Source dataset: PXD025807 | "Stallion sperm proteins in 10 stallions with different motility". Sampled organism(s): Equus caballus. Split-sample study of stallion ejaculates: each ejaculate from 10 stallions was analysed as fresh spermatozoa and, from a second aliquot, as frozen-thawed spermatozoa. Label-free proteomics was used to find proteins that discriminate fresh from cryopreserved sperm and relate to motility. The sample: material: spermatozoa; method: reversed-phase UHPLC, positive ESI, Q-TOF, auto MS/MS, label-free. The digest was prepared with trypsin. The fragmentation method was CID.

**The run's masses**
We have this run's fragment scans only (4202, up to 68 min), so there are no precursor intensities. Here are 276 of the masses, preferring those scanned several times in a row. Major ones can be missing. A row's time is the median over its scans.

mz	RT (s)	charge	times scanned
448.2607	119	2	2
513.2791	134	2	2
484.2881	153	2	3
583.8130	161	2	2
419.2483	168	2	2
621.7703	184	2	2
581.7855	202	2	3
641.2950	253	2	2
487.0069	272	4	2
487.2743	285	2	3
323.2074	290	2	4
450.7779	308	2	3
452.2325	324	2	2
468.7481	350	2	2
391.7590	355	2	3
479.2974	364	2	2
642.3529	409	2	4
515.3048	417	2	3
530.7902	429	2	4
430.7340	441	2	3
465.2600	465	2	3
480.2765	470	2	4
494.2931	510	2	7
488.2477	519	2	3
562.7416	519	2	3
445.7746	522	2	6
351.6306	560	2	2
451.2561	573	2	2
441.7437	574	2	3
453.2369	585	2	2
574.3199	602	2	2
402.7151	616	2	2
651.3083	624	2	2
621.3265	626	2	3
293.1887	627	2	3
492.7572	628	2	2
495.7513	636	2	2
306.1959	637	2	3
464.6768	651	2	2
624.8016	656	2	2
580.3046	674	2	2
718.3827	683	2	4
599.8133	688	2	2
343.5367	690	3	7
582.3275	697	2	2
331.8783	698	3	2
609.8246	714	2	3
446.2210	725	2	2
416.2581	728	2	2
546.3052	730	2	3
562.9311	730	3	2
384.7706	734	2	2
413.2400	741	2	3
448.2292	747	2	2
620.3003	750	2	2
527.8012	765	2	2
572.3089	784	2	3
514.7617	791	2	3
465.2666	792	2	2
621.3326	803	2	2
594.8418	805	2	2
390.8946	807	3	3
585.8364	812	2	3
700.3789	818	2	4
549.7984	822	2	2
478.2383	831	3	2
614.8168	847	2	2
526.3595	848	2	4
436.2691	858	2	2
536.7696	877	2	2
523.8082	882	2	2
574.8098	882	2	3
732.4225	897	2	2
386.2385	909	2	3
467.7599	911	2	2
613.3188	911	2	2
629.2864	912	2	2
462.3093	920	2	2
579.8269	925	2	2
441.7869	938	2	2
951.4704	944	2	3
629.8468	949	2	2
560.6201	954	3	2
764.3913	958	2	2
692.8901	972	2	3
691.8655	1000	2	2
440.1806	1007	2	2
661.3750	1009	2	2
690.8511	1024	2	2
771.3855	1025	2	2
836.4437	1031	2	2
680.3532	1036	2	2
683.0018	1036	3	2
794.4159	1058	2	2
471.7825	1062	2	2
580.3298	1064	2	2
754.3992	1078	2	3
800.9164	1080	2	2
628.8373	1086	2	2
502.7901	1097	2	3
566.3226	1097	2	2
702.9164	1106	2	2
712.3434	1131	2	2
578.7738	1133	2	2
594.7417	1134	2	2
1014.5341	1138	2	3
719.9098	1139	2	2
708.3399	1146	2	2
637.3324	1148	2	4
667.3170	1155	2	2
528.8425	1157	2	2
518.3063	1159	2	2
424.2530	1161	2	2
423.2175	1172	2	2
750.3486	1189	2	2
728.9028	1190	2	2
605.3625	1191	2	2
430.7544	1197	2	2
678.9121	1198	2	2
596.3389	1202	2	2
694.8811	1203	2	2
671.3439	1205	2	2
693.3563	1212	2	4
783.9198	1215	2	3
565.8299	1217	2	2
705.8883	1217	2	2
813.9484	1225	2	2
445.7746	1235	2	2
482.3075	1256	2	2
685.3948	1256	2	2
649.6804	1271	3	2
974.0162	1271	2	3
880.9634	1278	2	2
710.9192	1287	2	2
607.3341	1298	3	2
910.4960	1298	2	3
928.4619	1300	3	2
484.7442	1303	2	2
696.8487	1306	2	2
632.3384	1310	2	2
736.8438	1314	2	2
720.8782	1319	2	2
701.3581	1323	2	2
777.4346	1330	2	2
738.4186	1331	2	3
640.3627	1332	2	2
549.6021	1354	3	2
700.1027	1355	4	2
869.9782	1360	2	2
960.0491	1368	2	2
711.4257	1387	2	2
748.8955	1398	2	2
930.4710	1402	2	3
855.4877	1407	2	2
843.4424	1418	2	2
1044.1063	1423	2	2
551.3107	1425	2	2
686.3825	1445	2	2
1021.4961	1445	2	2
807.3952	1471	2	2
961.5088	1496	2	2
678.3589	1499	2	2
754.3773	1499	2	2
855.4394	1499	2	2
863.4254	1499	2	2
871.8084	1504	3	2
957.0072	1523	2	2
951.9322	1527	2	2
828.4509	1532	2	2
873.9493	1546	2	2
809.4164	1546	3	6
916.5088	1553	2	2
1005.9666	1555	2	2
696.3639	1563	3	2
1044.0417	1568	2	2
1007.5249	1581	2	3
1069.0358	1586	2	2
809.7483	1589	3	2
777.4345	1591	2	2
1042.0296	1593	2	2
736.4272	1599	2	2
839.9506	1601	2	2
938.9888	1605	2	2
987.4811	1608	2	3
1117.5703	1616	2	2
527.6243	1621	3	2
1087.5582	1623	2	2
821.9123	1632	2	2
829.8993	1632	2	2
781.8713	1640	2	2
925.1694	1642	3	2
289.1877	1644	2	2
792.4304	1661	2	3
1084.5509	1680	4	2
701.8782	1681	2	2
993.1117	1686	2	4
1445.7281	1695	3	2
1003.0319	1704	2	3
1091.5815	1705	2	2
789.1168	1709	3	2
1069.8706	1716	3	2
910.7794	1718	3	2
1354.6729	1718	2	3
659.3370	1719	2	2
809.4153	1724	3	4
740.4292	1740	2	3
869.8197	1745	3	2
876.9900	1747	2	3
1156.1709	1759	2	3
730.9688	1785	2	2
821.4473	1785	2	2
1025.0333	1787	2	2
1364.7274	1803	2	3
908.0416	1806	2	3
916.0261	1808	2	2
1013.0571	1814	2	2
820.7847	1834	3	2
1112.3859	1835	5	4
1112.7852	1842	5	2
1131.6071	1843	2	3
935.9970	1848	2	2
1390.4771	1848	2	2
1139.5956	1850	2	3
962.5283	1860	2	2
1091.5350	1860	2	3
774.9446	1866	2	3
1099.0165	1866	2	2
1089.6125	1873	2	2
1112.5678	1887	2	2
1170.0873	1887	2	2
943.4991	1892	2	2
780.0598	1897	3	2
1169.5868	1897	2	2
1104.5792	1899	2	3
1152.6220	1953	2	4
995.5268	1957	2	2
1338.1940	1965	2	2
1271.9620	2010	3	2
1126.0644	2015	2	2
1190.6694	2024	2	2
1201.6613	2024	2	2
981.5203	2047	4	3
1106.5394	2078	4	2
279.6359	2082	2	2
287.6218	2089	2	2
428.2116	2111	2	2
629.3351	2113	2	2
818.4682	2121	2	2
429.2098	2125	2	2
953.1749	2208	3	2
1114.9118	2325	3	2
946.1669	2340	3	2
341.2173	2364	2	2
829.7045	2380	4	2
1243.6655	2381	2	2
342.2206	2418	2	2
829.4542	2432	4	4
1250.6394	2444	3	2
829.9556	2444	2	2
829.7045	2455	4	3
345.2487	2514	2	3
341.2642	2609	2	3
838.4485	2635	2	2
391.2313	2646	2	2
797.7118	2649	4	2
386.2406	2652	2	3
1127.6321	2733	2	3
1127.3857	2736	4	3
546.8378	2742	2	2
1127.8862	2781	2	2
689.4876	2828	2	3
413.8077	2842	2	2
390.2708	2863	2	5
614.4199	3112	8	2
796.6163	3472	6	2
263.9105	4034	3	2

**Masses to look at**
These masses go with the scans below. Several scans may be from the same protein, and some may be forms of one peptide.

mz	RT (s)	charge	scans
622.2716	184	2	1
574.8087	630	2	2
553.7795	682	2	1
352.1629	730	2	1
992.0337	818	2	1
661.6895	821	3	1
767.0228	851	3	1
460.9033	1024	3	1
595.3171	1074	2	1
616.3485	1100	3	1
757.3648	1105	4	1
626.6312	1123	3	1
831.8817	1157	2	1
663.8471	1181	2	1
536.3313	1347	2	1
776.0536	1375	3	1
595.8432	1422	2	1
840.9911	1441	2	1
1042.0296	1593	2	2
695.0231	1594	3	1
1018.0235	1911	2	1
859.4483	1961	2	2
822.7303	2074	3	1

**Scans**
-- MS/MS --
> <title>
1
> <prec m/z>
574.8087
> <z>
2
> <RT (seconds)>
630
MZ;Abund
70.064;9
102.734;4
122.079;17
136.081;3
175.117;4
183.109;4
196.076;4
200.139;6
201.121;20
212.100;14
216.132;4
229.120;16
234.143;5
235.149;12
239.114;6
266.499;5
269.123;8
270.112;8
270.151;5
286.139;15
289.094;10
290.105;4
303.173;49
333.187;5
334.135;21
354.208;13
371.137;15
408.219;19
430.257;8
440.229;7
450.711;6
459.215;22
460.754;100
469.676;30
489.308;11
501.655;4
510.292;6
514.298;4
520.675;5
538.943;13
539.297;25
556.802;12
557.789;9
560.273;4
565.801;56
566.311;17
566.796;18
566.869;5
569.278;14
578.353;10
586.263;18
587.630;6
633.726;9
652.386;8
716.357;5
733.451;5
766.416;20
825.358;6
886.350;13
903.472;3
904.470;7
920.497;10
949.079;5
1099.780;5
Fragment assignments: 175.12 = y1 +R; 303.17 = y2 +Q; 440.23 = y3 +H; 539.30 = y4 +V; 652.39 = y5 +I; 766.42 = y6 +N; 920.50 = y8 +GP; 460.75 = y8 2+; 510.29 = y9 2+ +V; 229.12 = b2 +EV; 286.14 = b3 +G; 903.47 = y8-NH3; 201.12 = a2; 565.80 = prec-H2O 2+; 212.10 = internal PN; 269.12 = internal GPN; 70.06 = imm(P)
Rank 1: EVGPNIVHQR (99%)

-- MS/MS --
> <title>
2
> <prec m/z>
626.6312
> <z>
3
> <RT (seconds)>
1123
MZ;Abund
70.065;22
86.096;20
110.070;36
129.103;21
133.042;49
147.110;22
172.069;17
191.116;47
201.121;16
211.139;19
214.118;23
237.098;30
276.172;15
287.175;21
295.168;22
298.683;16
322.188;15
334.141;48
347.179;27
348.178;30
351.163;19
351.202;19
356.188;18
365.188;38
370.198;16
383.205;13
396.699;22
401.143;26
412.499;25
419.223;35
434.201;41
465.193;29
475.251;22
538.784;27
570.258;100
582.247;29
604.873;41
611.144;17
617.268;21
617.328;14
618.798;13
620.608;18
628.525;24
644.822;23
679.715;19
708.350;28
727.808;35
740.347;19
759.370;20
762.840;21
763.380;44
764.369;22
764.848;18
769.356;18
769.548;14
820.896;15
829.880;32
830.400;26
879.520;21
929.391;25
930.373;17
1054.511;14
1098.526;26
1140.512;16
Fragment assignments: 147.11 = y1 +K; 769.36 = y6; 929.39 = y7 +C[Carbamidomethyl]; 465.19 = y7 2+; 570.26 = y9 2+ +PL; 475.25 = b8 2+; 129.10 = y1-H2O; 727.81 = y12-NH3 2+; 70.07 = imm(P); 86.10 = imm(L/I); 110.07 = imm(H); 133.04 = imm(C(cam))
Rank 1: RHLATC[Carbamidomethyl]PLC[Carbamidomethyl]DFC[Carbamidomethyl]SLK (80%) or anything else (20%)

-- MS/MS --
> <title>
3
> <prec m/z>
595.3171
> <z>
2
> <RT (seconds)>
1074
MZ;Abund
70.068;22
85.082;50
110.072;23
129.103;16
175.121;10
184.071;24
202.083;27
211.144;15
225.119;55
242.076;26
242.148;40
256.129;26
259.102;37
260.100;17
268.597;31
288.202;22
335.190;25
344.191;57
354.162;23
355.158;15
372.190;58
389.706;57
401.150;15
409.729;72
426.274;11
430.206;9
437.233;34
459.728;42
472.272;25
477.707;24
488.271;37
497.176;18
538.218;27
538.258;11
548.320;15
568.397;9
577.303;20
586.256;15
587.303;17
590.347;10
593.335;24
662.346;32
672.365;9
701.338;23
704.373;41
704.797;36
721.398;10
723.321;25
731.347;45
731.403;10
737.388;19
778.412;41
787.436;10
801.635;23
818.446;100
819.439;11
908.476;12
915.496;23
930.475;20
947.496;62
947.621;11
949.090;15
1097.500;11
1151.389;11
Fragment assignments: 175.12 = y1 +R; 288.20 = y2 +I; 593.34 = y5 +GTF; 721.40 = y6 +Q; 818.45 = y7 +P; 409.73 = y7 2+; 202.08 = b2 +NS; 259.10 = b3 +G; 372.19 = b4 +L; 704.37 = y6-NH3; 184.07 = b2-H2O; 242.08 = b3-NH3; 355.16 = b4-NH3; 344.19 = a4; 70.07 = imm(P)
Rank 1: NSGLPQGTFIR (99%)

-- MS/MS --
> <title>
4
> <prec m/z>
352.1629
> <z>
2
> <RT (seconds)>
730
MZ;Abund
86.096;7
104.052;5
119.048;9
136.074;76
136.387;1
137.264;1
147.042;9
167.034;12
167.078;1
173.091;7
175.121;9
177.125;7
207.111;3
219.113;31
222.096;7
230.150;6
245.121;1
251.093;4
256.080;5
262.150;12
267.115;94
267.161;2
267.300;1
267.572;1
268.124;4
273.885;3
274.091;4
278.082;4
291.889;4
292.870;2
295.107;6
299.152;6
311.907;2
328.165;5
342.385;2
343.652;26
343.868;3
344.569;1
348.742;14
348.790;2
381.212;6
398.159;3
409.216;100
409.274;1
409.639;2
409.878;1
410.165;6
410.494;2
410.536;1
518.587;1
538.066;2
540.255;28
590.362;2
Fragment assignments: none
Rank 1: none found

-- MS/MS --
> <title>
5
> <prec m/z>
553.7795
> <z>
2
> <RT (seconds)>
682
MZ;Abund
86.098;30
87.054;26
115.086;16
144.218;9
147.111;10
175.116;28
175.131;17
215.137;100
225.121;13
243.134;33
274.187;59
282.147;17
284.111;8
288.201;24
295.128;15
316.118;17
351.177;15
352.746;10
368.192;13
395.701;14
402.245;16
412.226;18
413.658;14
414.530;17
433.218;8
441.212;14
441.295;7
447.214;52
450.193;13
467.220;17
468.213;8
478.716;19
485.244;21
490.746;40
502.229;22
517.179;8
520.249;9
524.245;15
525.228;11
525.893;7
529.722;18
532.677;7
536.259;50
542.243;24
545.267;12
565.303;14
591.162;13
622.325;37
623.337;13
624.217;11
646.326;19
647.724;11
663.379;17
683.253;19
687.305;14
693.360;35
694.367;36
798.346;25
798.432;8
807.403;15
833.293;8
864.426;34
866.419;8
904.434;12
Fragment assignments: 175.12 = y1 +R; 274.19 = y2 +V; 402.25 = y3 +Q; 565.30 = y4 +Y; 622.33 = y5 +G; 693.36 = y6 +A; 807.40 = y7 +N; 864.43 = y8 +G; 243.13 = b2 +EL; 485.24 = b5 +GNA; 542.24 = b6 +G; 395.70 = y7-NH3 2+; 225.12 = b2-H2O; 282.15 = b3-H2O; 467.22 = b5-H2O; 468.21 = b5-NH3; 524.25 = b6-H2O; 525.23 = b6-NH3; 687.31 = b7-H2O; 215.14 = a2; 545.27 = prec-NH3 2+; 86.10 = imm(L/I); 87.05 = imm(N)
Rank 1: ELGNAGYQVR (99%)

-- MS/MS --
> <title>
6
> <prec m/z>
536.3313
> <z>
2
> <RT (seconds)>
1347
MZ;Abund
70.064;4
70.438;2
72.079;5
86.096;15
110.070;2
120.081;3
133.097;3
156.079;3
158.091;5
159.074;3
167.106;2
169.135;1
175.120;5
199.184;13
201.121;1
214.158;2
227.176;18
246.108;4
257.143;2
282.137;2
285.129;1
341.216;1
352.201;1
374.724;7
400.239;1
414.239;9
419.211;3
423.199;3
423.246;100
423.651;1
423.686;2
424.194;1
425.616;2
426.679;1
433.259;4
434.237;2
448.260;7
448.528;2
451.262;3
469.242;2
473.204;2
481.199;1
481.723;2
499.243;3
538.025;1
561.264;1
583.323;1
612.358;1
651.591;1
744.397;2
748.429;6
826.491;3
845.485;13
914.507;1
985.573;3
Fragment assignments: 175.12 = y1 +R; 451.26 = y3 +YL; 748.43 = y6 +PTV; 374.72 = y6 2+; 845.49 = y7 +P; 423.25 = y7 2+; 227.18 = b2 +IL; 158.09 = y1-NH3; 434.24 = y3-NH3; 414.24 = y7-H2O 2+; 199.18 = a2; 201.12 = internal TV; 70.06 = imm(P); 72.08 = imm(V); 86.10 = imm(L/I)
Rank 1: ILPPTVYLR (95%)

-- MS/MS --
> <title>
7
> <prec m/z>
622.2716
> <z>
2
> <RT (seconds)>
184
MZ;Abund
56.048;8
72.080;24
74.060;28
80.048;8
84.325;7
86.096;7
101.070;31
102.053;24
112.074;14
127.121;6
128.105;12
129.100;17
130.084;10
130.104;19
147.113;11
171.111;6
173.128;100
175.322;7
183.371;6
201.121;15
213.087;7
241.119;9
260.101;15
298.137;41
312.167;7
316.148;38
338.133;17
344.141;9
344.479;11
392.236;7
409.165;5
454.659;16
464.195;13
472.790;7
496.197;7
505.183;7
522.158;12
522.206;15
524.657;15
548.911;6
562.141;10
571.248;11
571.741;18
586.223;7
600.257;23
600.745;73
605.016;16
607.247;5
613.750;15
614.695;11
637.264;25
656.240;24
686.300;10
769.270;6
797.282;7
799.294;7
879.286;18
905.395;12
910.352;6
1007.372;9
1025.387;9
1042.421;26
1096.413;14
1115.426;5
Fragment assignments: 147.11 = y1 +K; 1115.43 = y10; 130.08 = y1-NH3; 797.28 = y7-NH3; 613.75 = prec-NH3 2+; 74.06 = imm(T); 101.07 = imm(Q)
Rank 1: KATEDEGSEQK with a sodium ion in place of a proton (+21.982 Da) (unlocalised) (25%) or anything else (75%)

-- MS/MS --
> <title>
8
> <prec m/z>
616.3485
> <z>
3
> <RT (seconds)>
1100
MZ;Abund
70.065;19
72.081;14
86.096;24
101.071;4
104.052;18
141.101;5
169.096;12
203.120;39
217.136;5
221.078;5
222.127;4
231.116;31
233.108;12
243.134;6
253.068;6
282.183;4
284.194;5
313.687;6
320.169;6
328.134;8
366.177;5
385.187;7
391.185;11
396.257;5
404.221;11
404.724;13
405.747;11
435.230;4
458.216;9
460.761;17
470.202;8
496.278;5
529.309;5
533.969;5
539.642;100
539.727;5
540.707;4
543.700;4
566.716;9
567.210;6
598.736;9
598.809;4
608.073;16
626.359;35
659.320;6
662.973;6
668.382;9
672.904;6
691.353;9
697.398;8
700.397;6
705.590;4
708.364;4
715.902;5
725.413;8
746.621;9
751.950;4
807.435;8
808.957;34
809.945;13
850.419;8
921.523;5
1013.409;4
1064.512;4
Fragment assignments: 529.31 = y4; 626.36 = y5 +P; 313.69 = y5 2+; 697.40 = y6 +A; 405.75 = y7 2+ +I; 808.96 = y15 2+; 539.64 = y15 3+; 231.12 = b2 +MV; 715.90 = y13-H2O 2+; 203.12 = a2; 282.18 = internal IAP; 70.07 = imm(P); 72.08 = imm(V); 86.10 = imm(L/I); 101.07 = imm(Q); 104.05 = imm(M)
Rank 1: MVPANTPVQVIAPPERK (90%)

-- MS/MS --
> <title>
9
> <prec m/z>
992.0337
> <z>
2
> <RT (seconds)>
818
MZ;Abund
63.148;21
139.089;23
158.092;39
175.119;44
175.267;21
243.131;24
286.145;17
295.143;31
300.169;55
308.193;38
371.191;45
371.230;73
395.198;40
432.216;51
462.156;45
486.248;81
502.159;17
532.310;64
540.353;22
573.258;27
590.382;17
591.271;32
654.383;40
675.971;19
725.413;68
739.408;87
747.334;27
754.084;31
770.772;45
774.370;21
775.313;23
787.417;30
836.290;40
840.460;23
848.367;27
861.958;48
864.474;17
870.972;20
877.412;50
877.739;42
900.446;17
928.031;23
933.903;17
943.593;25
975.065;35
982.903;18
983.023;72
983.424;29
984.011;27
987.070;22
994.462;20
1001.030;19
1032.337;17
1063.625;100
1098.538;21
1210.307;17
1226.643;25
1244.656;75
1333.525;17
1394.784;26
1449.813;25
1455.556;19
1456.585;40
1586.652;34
Fragment assignments: 175.12 = y1 +R; 432.22 = y3 +QE; 739.41 = y6 +PPL; 1063.63 = y9 +PVK; 532.31 = y9 2+; 1449.81 = y13; 725.41 = y13 2+; 870.97 = y15 2+ +QY; 243.13 = b2 +EI; 371.19 = b3 +Q; 591.27 = b5 +YG; 1244.66 = b11; 840.46 = b15 2+; 158.09 = y1-NH3; 861.96 = y15-H2O 2+; 573.26 = b5-H2O; 775.31 = b7-NH3; 1098.54 = b10-H2O; 1226.64 = b11-H2O; 983.02 = prec-H2O 2+
Rank 1: EIQYGSNKPVKPPLQER (99%)

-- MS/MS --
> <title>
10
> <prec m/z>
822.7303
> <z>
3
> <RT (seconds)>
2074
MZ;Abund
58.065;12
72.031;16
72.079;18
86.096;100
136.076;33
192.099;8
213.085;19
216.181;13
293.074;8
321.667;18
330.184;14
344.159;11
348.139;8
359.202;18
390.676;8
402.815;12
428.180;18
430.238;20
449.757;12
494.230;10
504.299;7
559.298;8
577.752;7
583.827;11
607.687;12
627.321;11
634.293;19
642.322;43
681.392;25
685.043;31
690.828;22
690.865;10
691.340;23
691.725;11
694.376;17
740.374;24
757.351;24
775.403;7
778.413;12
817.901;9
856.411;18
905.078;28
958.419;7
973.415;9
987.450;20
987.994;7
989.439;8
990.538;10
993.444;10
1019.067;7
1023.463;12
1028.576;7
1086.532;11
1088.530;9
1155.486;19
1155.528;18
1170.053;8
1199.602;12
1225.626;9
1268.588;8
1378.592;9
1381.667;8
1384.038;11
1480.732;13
Fragment assignments: 359.20 = y3 +PSR; 430.24 = y4 +A; 642.32 = y6 +PD; 757.35 = y7 +D; 856.41 = y8 +V; 987.45 = y9 +M; 494.23 = y9 2+; 1199.60 = y11 +LV; 973.42 = b9-H2O; 330.18 = internal VMV; 72.08 = imm(V); 86.10 = imm(L/I); 136.08 = imm(Y)
Rank 1: FPWAMEGATYILVMVDPDAPSR (90%)

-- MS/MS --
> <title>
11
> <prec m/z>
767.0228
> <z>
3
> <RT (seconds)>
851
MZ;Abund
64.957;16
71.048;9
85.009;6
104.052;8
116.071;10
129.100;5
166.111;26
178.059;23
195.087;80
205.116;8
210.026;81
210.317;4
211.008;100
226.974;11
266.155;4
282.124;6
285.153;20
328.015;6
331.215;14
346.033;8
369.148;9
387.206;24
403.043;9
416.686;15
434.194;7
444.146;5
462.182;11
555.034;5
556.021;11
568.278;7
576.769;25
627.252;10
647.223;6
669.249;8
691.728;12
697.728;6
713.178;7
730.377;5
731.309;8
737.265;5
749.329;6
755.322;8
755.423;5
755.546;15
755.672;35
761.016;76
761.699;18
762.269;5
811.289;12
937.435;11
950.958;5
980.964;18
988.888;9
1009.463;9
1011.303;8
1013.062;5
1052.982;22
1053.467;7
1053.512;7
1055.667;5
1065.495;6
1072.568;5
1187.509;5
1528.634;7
Fragment assignments: 331.22 = y2 +RR; 166.11 = y2 2+; 387.21 = y6 2+; 937.44 = y17 2+; 980.96 = y18 2+ +S; 1009.46 = y19 2+ +G; 1052.98 = y20 2+ +S; 195.09 = b2 +GH; 282.12 = b3 +S; 434.19 = b10 2+; 1187.51 = y10-NH3; 761.02 = prec-H2O 3+; 369.15 = internal HSGS
Rank 1: GHSGSAEGALEVC[Carbamidomethyl]VGDQAQDRR (90%)

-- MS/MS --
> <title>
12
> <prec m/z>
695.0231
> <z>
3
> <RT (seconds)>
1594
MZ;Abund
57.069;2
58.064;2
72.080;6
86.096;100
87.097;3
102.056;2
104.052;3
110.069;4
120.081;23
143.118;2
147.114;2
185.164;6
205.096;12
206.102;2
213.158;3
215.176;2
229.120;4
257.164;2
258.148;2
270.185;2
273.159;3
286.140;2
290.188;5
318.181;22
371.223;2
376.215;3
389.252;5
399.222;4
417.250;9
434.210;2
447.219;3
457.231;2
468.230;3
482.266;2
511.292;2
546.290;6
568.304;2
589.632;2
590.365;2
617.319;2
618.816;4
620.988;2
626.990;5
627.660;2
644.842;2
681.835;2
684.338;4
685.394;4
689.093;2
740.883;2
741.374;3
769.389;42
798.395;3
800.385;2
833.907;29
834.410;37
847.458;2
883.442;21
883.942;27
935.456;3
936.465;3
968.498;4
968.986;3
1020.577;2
Fragment assignments: 147.11 = y1 +K; 376.22 = y3 +TQ; 798.40 = y7; 935.46 = y8 +H; 468.23 = y8 2+; 618.82 = y11 2+ +TTV; 684.34 = y12 2+ +M; 740.88 = y13 2+ +L; 769.39 = y14 2+ +G; 833.91 = y15 2+ +E; 883.44 = y16 2+ +V; 626.99 = y17 3+ +I; 968.50 = y18 2+ +G; 205.10 = b2 +FG; 318.18 = b3 +I; 417.25 = b4 +V; 546.29 = b5 +E; 968.99 = b18 2+; 258.15 = y2-NH3; 290.19 = a3; 389.25 = a4; 185.16 = internal IV-CO; 213.16 = internal IV; 229.12 = internal VE; 286.14 = internal VEG; 399.22 = internal GIVE; 72.08 = imm(V); 86.10 = imm(L/I); 102.06 = imm(E); 104.05 = imm(M); 110.07 = imm(H); 120.08 = imm(F); 206.10 = b2 isotope; 834.41 = y15 2+ isotope; 883.94 = y16 2+ isotope; 936.47 = y8 isotope
Rank 1: FGIVEGLMTTVHSYTATQK (99%)

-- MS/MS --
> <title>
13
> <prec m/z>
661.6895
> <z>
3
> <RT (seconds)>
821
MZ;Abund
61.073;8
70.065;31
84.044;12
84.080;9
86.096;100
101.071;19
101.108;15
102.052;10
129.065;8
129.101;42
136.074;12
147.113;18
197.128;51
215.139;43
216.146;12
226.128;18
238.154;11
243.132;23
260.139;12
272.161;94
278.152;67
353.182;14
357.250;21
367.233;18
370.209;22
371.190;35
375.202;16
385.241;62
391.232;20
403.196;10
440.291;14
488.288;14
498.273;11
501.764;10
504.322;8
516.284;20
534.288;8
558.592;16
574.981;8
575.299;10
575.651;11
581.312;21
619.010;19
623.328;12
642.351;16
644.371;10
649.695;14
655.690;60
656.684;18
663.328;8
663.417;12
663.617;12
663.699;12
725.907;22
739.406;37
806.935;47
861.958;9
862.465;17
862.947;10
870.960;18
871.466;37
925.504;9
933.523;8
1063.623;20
The same neutral mass as scan 9, in a different charge state and at about the same time. Shared peaks include scan 9's b2, b3, y6, y9 and y15 2+.
Fragment assignments: 642.35 = y5; 739.41 = y6 +P; 370.21 = y6 2+; 1063.62 = y9 +PVK; 806.94 = y14 2+; 870.96 = y15 2+ +Q; 243.13 = b2 +EI; 371.19 = b3 +Q; 644.37 = y11-H2O 2+; 861.96 = y15-H2O 2+; 862.47 = y15-NH3 2+; 353.18 = b3-H2O; 102.05 = a1; 215.14 = a2; 655.69 = prec-H2O 3+; 70.07 = imm(P); 84.04 = imm(E-H2O); 84.08 = imm(K-NH3); 86.10 = imm(L/I); 101.07 = imm(Q); 101.11 = imm(K); 136.07 = imm(Y); 871.47 = y15 2+ isotope
Rank 1: EIQYGSNKPVKPPLQER (90%)

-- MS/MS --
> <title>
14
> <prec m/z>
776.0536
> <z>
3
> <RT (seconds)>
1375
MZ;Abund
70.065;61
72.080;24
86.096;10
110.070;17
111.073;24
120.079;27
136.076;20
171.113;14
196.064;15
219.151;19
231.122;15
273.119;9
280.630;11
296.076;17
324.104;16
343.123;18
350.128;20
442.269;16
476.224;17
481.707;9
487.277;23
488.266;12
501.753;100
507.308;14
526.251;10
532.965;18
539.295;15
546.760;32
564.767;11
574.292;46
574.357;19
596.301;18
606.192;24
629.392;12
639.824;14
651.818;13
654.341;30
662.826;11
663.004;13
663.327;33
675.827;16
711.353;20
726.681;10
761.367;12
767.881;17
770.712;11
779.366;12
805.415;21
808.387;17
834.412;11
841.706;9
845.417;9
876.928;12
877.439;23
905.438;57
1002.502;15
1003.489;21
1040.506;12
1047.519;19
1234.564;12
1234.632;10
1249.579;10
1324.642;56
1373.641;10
Fragment assignments: 574.29 = y5; 808.39 = y7 +FS; 905.44 = y8 +P; 1002.50 = y9 +P; 501.75 = y9 2+; 171.11 = b2 +VA; 488.27 = b9 2+; 1324.64 = b12 +FSD; 662.83 = b12 2+; 711.35 = b13 2+ +P; 876.93 = b16 2+ +PFS; 845.42 = b8-NH3; 596.30 = b11-H2O 2+; 70.07 = imm(P); 72.08 = imm(V); 86.10 = imm(L/I); 110.07 = imm(H); 120.08 = imm(F)
Rank 1: VATQDHPLLFSDPPFSPSTNR (90%)

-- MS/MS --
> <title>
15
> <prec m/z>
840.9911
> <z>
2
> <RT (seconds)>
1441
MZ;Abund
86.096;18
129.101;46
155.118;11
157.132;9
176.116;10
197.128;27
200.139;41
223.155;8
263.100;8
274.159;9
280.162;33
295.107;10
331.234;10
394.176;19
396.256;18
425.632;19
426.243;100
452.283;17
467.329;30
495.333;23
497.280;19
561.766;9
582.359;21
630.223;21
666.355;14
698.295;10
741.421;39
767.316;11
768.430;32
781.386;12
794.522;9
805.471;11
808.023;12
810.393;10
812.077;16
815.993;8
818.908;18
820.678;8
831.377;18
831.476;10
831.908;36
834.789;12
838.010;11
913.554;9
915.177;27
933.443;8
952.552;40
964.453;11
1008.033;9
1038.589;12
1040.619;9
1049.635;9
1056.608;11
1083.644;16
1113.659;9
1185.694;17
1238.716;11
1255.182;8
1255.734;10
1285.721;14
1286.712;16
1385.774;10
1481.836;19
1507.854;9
Fragment assignments: 426.24 = y4; 497.28 = y5 +A; 768.43 = y8 +GLT; 952.55 = y10 +IA; 1285.72 = y13 +VSF; 1481.84 = y15 +PV; 741.42 = y15 2+; 805.47 = y16 2+ +K; 200.14 = b2 +AK; 396.26 = b4 +PV; 495.33 = b5 +V; 582.36 = b6 +S; 913.55 = b9 +FIA; 1083.64 = b11 +GL; 1255.73 = b13 +TA; 280.16 = b3-NH3; 1238.72 = b13-NH3; 467.33 = a5; 197.13 = internal PV; 86.10 = imm(L/I)
Rank 1: AKPVVSFIAGLTAPPGR (99%)

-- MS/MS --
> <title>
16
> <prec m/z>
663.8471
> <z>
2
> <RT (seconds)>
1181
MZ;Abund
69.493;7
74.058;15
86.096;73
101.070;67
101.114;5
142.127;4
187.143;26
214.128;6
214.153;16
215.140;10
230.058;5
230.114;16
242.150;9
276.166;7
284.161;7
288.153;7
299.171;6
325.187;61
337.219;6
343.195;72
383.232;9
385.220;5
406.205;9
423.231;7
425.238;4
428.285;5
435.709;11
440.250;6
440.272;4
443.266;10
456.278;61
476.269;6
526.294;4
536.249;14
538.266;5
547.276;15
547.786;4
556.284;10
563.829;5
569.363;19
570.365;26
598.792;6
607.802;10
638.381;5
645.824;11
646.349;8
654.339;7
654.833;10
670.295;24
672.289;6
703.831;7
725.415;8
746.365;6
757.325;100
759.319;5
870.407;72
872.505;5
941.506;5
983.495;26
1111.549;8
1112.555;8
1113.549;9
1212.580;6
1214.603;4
Fragment assignments: none
Rank 1: no peptide assigned

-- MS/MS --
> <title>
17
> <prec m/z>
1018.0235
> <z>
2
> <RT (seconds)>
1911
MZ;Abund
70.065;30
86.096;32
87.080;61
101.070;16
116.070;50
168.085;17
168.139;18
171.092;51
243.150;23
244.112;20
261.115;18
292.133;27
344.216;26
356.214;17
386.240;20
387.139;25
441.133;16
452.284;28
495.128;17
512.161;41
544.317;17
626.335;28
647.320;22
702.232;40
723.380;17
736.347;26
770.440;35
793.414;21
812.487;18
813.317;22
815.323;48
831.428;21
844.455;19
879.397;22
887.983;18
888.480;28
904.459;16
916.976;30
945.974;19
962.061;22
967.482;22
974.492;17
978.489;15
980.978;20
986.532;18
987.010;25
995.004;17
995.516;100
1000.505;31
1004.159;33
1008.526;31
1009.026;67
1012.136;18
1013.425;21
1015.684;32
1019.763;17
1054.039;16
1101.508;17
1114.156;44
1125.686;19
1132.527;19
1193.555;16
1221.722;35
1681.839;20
Fragment assignments: none
Rank 1: no confident match

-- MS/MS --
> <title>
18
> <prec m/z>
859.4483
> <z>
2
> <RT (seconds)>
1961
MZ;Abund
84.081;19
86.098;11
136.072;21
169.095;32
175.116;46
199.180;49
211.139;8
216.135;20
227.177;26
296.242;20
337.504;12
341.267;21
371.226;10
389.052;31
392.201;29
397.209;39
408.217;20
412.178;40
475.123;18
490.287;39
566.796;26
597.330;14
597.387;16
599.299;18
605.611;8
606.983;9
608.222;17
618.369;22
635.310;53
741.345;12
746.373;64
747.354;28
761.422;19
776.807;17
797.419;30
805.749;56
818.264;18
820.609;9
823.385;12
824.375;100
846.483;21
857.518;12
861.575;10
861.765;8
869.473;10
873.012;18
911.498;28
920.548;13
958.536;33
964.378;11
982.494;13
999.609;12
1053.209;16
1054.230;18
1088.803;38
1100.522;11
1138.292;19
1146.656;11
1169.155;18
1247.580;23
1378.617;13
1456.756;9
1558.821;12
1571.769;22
Fragment assignments: 599.30 = y5; 1100.52 = y9; 1247.58 = y10 +F; 1378.62 = y11 +M; 746.37 = y12 2+ +L; 227.18 = b2 +IL; 618.37 = b5 +LMF; 846.48 = b7 +LD; 1571.77 = b13; 216.14 = y2-H2O; 199.18 = a2; 392.20 = internal LMF; 84.08 = imm(K-NH3); 86.10 = imm(L/I)
Rank 1: ILLMFLDIC[Carbamidomethyl]TELSK and a sodium ion in place of a proton (+21.982 Da), position not fixed by the fragments (90%)

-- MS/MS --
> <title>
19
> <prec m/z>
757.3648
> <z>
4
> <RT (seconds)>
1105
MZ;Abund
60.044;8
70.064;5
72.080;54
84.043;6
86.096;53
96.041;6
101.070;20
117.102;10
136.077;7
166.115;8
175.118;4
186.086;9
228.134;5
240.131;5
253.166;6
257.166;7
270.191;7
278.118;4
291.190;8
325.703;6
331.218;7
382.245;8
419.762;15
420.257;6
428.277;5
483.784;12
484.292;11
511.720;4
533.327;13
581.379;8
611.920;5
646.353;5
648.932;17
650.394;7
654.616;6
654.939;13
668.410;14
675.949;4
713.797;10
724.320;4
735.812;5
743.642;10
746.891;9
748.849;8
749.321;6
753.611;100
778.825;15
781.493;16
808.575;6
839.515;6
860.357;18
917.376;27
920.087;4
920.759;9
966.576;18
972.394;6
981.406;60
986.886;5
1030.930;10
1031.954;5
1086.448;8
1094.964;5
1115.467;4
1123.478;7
Fragment assignments: 175.12 = y1 +R; 331.22 = y2 +R; 166.12 = y2 2+; 511.72 = y8 2+; 778.83 = y12 2+; 860.36 = y13 2+ +Y; 917.38 = y14 2+ +N; 611.92 = y14 3+; 981.41 = y15 2+ +Q; 654.62 = y15 3+; 1030.93 = y16 2+ +V; 1094.96 = y17 2+ +Q; 1123.48 = y18 2+ +G; 749.32 = y18 3+; 270.19 = b2 +IR; 581.38 = b5 +PIT; 291.19 = b5 2+; 668.41 = b6 +S; 781.49 = b7 +I; 419.76 = b8 2+ +G; 966.58 = b9 +Q; 483.78 = b9 2+; 533.33 = b10 2+ +V; 972.39 = y15-H2O 2+; 1086.45 = y17-NH3 2+; 253.17 = b2-NH3; 650.39 = b6-H2O; 325.70 = b6-H2O 2+; 382.25 = b7-H2O 2+; 186.09 = internal GQ; 228.13 = internal QV; 60.04 = imm(S); 70.06 = imm(P); 72.08 = imm(V); 84.04 = imm(E-H2O); 86.10 = imm(L/I); 101.07 = imm(Q); 136.08 = imm(Y)
Rank 1: IRPITSIGQVQNYMEHHC[Carbamidomethyl]NNSTDRR (99%)

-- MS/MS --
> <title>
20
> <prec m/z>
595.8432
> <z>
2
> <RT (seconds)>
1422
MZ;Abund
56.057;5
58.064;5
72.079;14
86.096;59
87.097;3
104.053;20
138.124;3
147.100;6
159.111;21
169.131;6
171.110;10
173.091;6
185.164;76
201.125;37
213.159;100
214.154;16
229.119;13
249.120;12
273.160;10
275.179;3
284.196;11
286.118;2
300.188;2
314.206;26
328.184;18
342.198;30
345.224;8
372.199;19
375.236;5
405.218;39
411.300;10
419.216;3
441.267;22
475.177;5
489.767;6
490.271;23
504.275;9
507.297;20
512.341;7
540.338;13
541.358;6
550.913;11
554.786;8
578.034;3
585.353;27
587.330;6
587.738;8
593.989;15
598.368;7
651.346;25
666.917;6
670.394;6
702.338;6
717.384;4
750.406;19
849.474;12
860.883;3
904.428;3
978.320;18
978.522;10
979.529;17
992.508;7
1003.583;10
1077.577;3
Fragment assignments: 375.24 = y3 +SLR; 504.28 = y4 +E; 651.35 = y5 +F; 750.41 = y6 +V; 849.47 = y7 +V; 978.52 = y8 +E; 489.77 = y8 2+; 1077.58 = y9 +V; 213.16 = b2 +LV; 342.20 = b3 +E; 441.27 = b4 +V; 540.34 = b5 +V; 185.16 = a2; 314.21 = a3; 512.34 = a5; 587.33 = prec-NH3 2+; 229.12 = internal VE; 328.18 = internal VEV; 72.08 = imm(V); 86.10 = imm(L/I)
Rank 1: LVEVVFESLR (99%)

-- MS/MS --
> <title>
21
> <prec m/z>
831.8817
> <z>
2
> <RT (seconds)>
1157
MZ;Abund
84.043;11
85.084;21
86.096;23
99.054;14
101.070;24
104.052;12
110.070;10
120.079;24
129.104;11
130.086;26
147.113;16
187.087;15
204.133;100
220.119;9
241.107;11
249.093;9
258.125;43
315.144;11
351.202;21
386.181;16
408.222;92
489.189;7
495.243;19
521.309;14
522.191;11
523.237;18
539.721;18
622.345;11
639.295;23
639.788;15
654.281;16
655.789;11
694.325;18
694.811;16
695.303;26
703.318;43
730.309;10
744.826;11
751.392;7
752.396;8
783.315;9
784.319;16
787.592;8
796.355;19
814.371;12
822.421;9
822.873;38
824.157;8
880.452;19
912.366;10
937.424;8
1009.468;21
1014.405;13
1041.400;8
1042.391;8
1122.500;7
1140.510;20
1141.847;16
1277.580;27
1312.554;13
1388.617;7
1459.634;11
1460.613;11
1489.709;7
Fragment assignments: 147.11 = y1 +K; 204.13 = y2 +G; 351.20 = y3 +F; 408.22 = y4 +G; 521.31 = y5 +L; 622.35 = y6 +T; 751.39 = y7 +E; 880.45 = y8 +E; 1009.47 = y9 +E; 1140.51 = y10 +M; 1277.58 = y11 +H; 639.30 = y11 2+; 703.32 = y12 2+ +Q; 796.36 = y13 2+ +W; 258.13 = b2 +AW; 386.18 = b3 +Q; 523.24 = b4 +H; 654.28 = b5 +M; 783.32 = b6 +E; 912.37 = b7 +E; 1041.40 = b8 +E; 1312.55 = b11 +TLG; 1459.63 = b12 +F; 730.31 = b12 2+; 130.09 = y1-NH3; 1122.50 = y10-H2O; 1388.62 = y12-NH3; 694.33 = y12-H2O 2+; 694.81 = y12-NH3 2+; 495.24 = a4; 822.87 = prec-H2O 2+; 315.14 = internal WQ; 84.04 = imm(E-H2O); 86.10 = imm(L/I); 101.07 = imm(Q); 104.05 = imm(M); 110.07 = imm(H); 120.08 = imm(F)
Rank 1: AWQHMEEETLGFGK (99%)

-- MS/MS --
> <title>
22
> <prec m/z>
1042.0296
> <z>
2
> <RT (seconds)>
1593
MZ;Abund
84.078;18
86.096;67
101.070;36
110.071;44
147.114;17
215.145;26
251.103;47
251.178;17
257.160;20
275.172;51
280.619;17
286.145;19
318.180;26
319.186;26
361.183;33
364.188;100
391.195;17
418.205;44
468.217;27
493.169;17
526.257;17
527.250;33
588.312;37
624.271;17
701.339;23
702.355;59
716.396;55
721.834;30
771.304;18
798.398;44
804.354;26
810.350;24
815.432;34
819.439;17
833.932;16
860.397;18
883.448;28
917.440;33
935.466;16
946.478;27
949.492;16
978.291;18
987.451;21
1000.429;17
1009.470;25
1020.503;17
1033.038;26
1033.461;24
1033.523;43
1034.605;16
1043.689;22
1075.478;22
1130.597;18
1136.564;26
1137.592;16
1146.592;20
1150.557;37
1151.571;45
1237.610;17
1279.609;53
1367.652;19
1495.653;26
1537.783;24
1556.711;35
Same neutral mass as scan 12, in a different charge state and at about the same time. Shared peaks include scan 12's b3, y1, y7, y8 and y16 2+.
Fragment assignments: 147.11 = y1 +K; 275.17 = y2 +Q; 798.40 = y7; 935.47 = y8 +H; 1367.65 = y12; 1537.78 = y14 +GL; 883.45 = y16 2+ +VE; 318.18 = b3 +FGI; 716.40 = b7; 257.16 = y2-H2O; 917.44 = y8-H2O; 1130.60 = b11-H2O; 1033.04 = prec-H2O 2+; 1033.52 = prec-NH3 2+; 86.10 = imm(L/I); 110.07 = imm(H)
Rank 1: FGIVEGLMTTVHSYTATQK (90%)

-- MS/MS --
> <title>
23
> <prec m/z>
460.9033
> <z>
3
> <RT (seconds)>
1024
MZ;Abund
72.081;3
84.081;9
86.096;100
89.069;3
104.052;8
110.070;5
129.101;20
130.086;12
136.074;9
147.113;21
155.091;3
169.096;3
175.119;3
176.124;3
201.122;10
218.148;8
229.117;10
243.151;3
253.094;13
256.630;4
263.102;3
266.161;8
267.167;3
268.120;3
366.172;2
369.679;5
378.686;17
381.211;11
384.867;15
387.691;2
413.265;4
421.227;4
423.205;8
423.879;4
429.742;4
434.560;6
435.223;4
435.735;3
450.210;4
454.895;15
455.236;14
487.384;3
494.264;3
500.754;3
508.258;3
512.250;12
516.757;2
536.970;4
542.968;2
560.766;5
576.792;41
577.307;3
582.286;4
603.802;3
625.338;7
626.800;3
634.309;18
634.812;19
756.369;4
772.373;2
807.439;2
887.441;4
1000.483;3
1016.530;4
Fragment assignments: 147.11 = y1 +K; 218.15 = y2 +A; 381.21 = y3 +Y; 512.25 = y4 +M; 256.63 = y4 2+; 625.34 = y5 +L; 887.44 = y7 +FD; 508.26 = y8 2+ +K; 576.79 = y9 2+ +H; 384.87 = y9 3+; 634.31 = y10 2+ +D; 423.21 = y10 3+; 229.12 = b2 +LD; 366.17 = b3 +H; 494.26 = b4 +K; 756.37 = b6 +FD; 378.69 = b6 2+; 435.22 = b7 2+ +L; 1000.48 = b8 +M; 500.75 = b8 2+; 582.29 = b9 2+ +Y; 129.10 = y1-H2O; 130.09 = y1-NH3; 369.68 = b6-H2O 2+; 201.12 = a2; 454.90 = prec-H2O 3+; 455.24 = prec-NH3 3+; 253.09 = internal DH; 263.10 = internal FD; 266.16 = internal HK; 84.08 = imm(K-NH3); 86.10 = imm(L/I); 104.05 = imm(M); 110.07 = imm(H); 136.07 = imm(Y); 634.81 = y10 2+ isotope
Rank 1: LDHKFDLMYAK (99%)

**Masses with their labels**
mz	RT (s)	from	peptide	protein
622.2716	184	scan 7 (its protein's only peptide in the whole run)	KATEDEGSEQK, carrying a sodium ion in place of a proton (+21.982 Da) at an undetermined site (only a guess)	SERPINC1, if the peptide is right (rests on one peptide)
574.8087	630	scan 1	EVGPNIVHQR	ACTRT3
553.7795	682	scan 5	ELGNAGYQVR	H1.7 linker histone, pseudo (A0A9L0T5M4)
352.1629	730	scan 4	not assigned	-
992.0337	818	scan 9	EIQYGSNKPVKPPLQER	ACR
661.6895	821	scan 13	EIQYGSNKPVKPPLQER	ACR
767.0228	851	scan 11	GHSGSAEGALEVC[Carbamidomethyl]VGDQAQDRR	ACTRT3
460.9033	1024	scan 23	LDHKFDLMYAK	Tubulin alpha chain (A0A3Q2HH45)
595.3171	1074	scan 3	NSGLPQGTFIR	EFHC2
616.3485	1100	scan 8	MVPANTPVQVIAPPERK	ACTRT3
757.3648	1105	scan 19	IRPITSIGQVQNYMEHHC[Carbamidomethyl]NNSTDRR	SPACA9
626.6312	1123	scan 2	RHLATC[Carbamidomethyl]PLC[Carbamidomethyl]DFC[Carbamidomethyl]SLK (uncertain)	ACRBP, if the peptide is right
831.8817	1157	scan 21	AWQHMEEETLGFGK	ACRBP
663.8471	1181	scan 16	not assigned	-
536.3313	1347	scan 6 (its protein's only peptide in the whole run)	ILPPTVYLR	CARS2 (rests on one peptide)
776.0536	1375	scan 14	VATQDHPLLFSDPPFSPSTNR	Actin like 9 (A0A3Q2HAZ2)
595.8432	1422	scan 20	LVEVVFESLR	Actin like 9 (A0A3Q2HAZ2)
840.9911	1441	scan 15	AKPVVSFIAGLTAPPGR	Mitochondrial succinyl-CoA ligase (GDP-forming) subunit alpha-like protein (K9K3M7)
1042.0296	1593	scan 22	FGIVEGLMTTVHSYTATQK	GAPDHS
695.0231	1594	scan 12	FGIVEGLMTTVHSYTATQK	GAPDHS
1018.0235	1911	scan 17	not assigned	-
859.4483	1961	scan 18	ILLMFLDIC[Carbamidomethyl]TELSK with a sodium ion in place of a proton (+21.982 Da) (unlocalised)	SPACA9
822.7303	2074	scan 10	FPWAMEGATYILVMVDPDAPSR	PEBP4

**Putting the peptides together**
- Scans 1, 8 and 11: 3 peptides of Actin related protein T3 (ACTRT3, A0A3Q2HJJ5). These scans cover residues 40-61, 317-333 and 361-370 of its 372 residues.
- Scans 14 and 20: 2 peptides of Actin like 9 (A0A3Q2HAZ2). These scans cover residues 196-216 and 219-228 of its 460 residues.
- Scans 18 and 19: 2 peptides of Sperm acrosome associated 9 (SPACA9, A0A5F5Q2M0). These scans cover residues 40-78 of its 168 residues.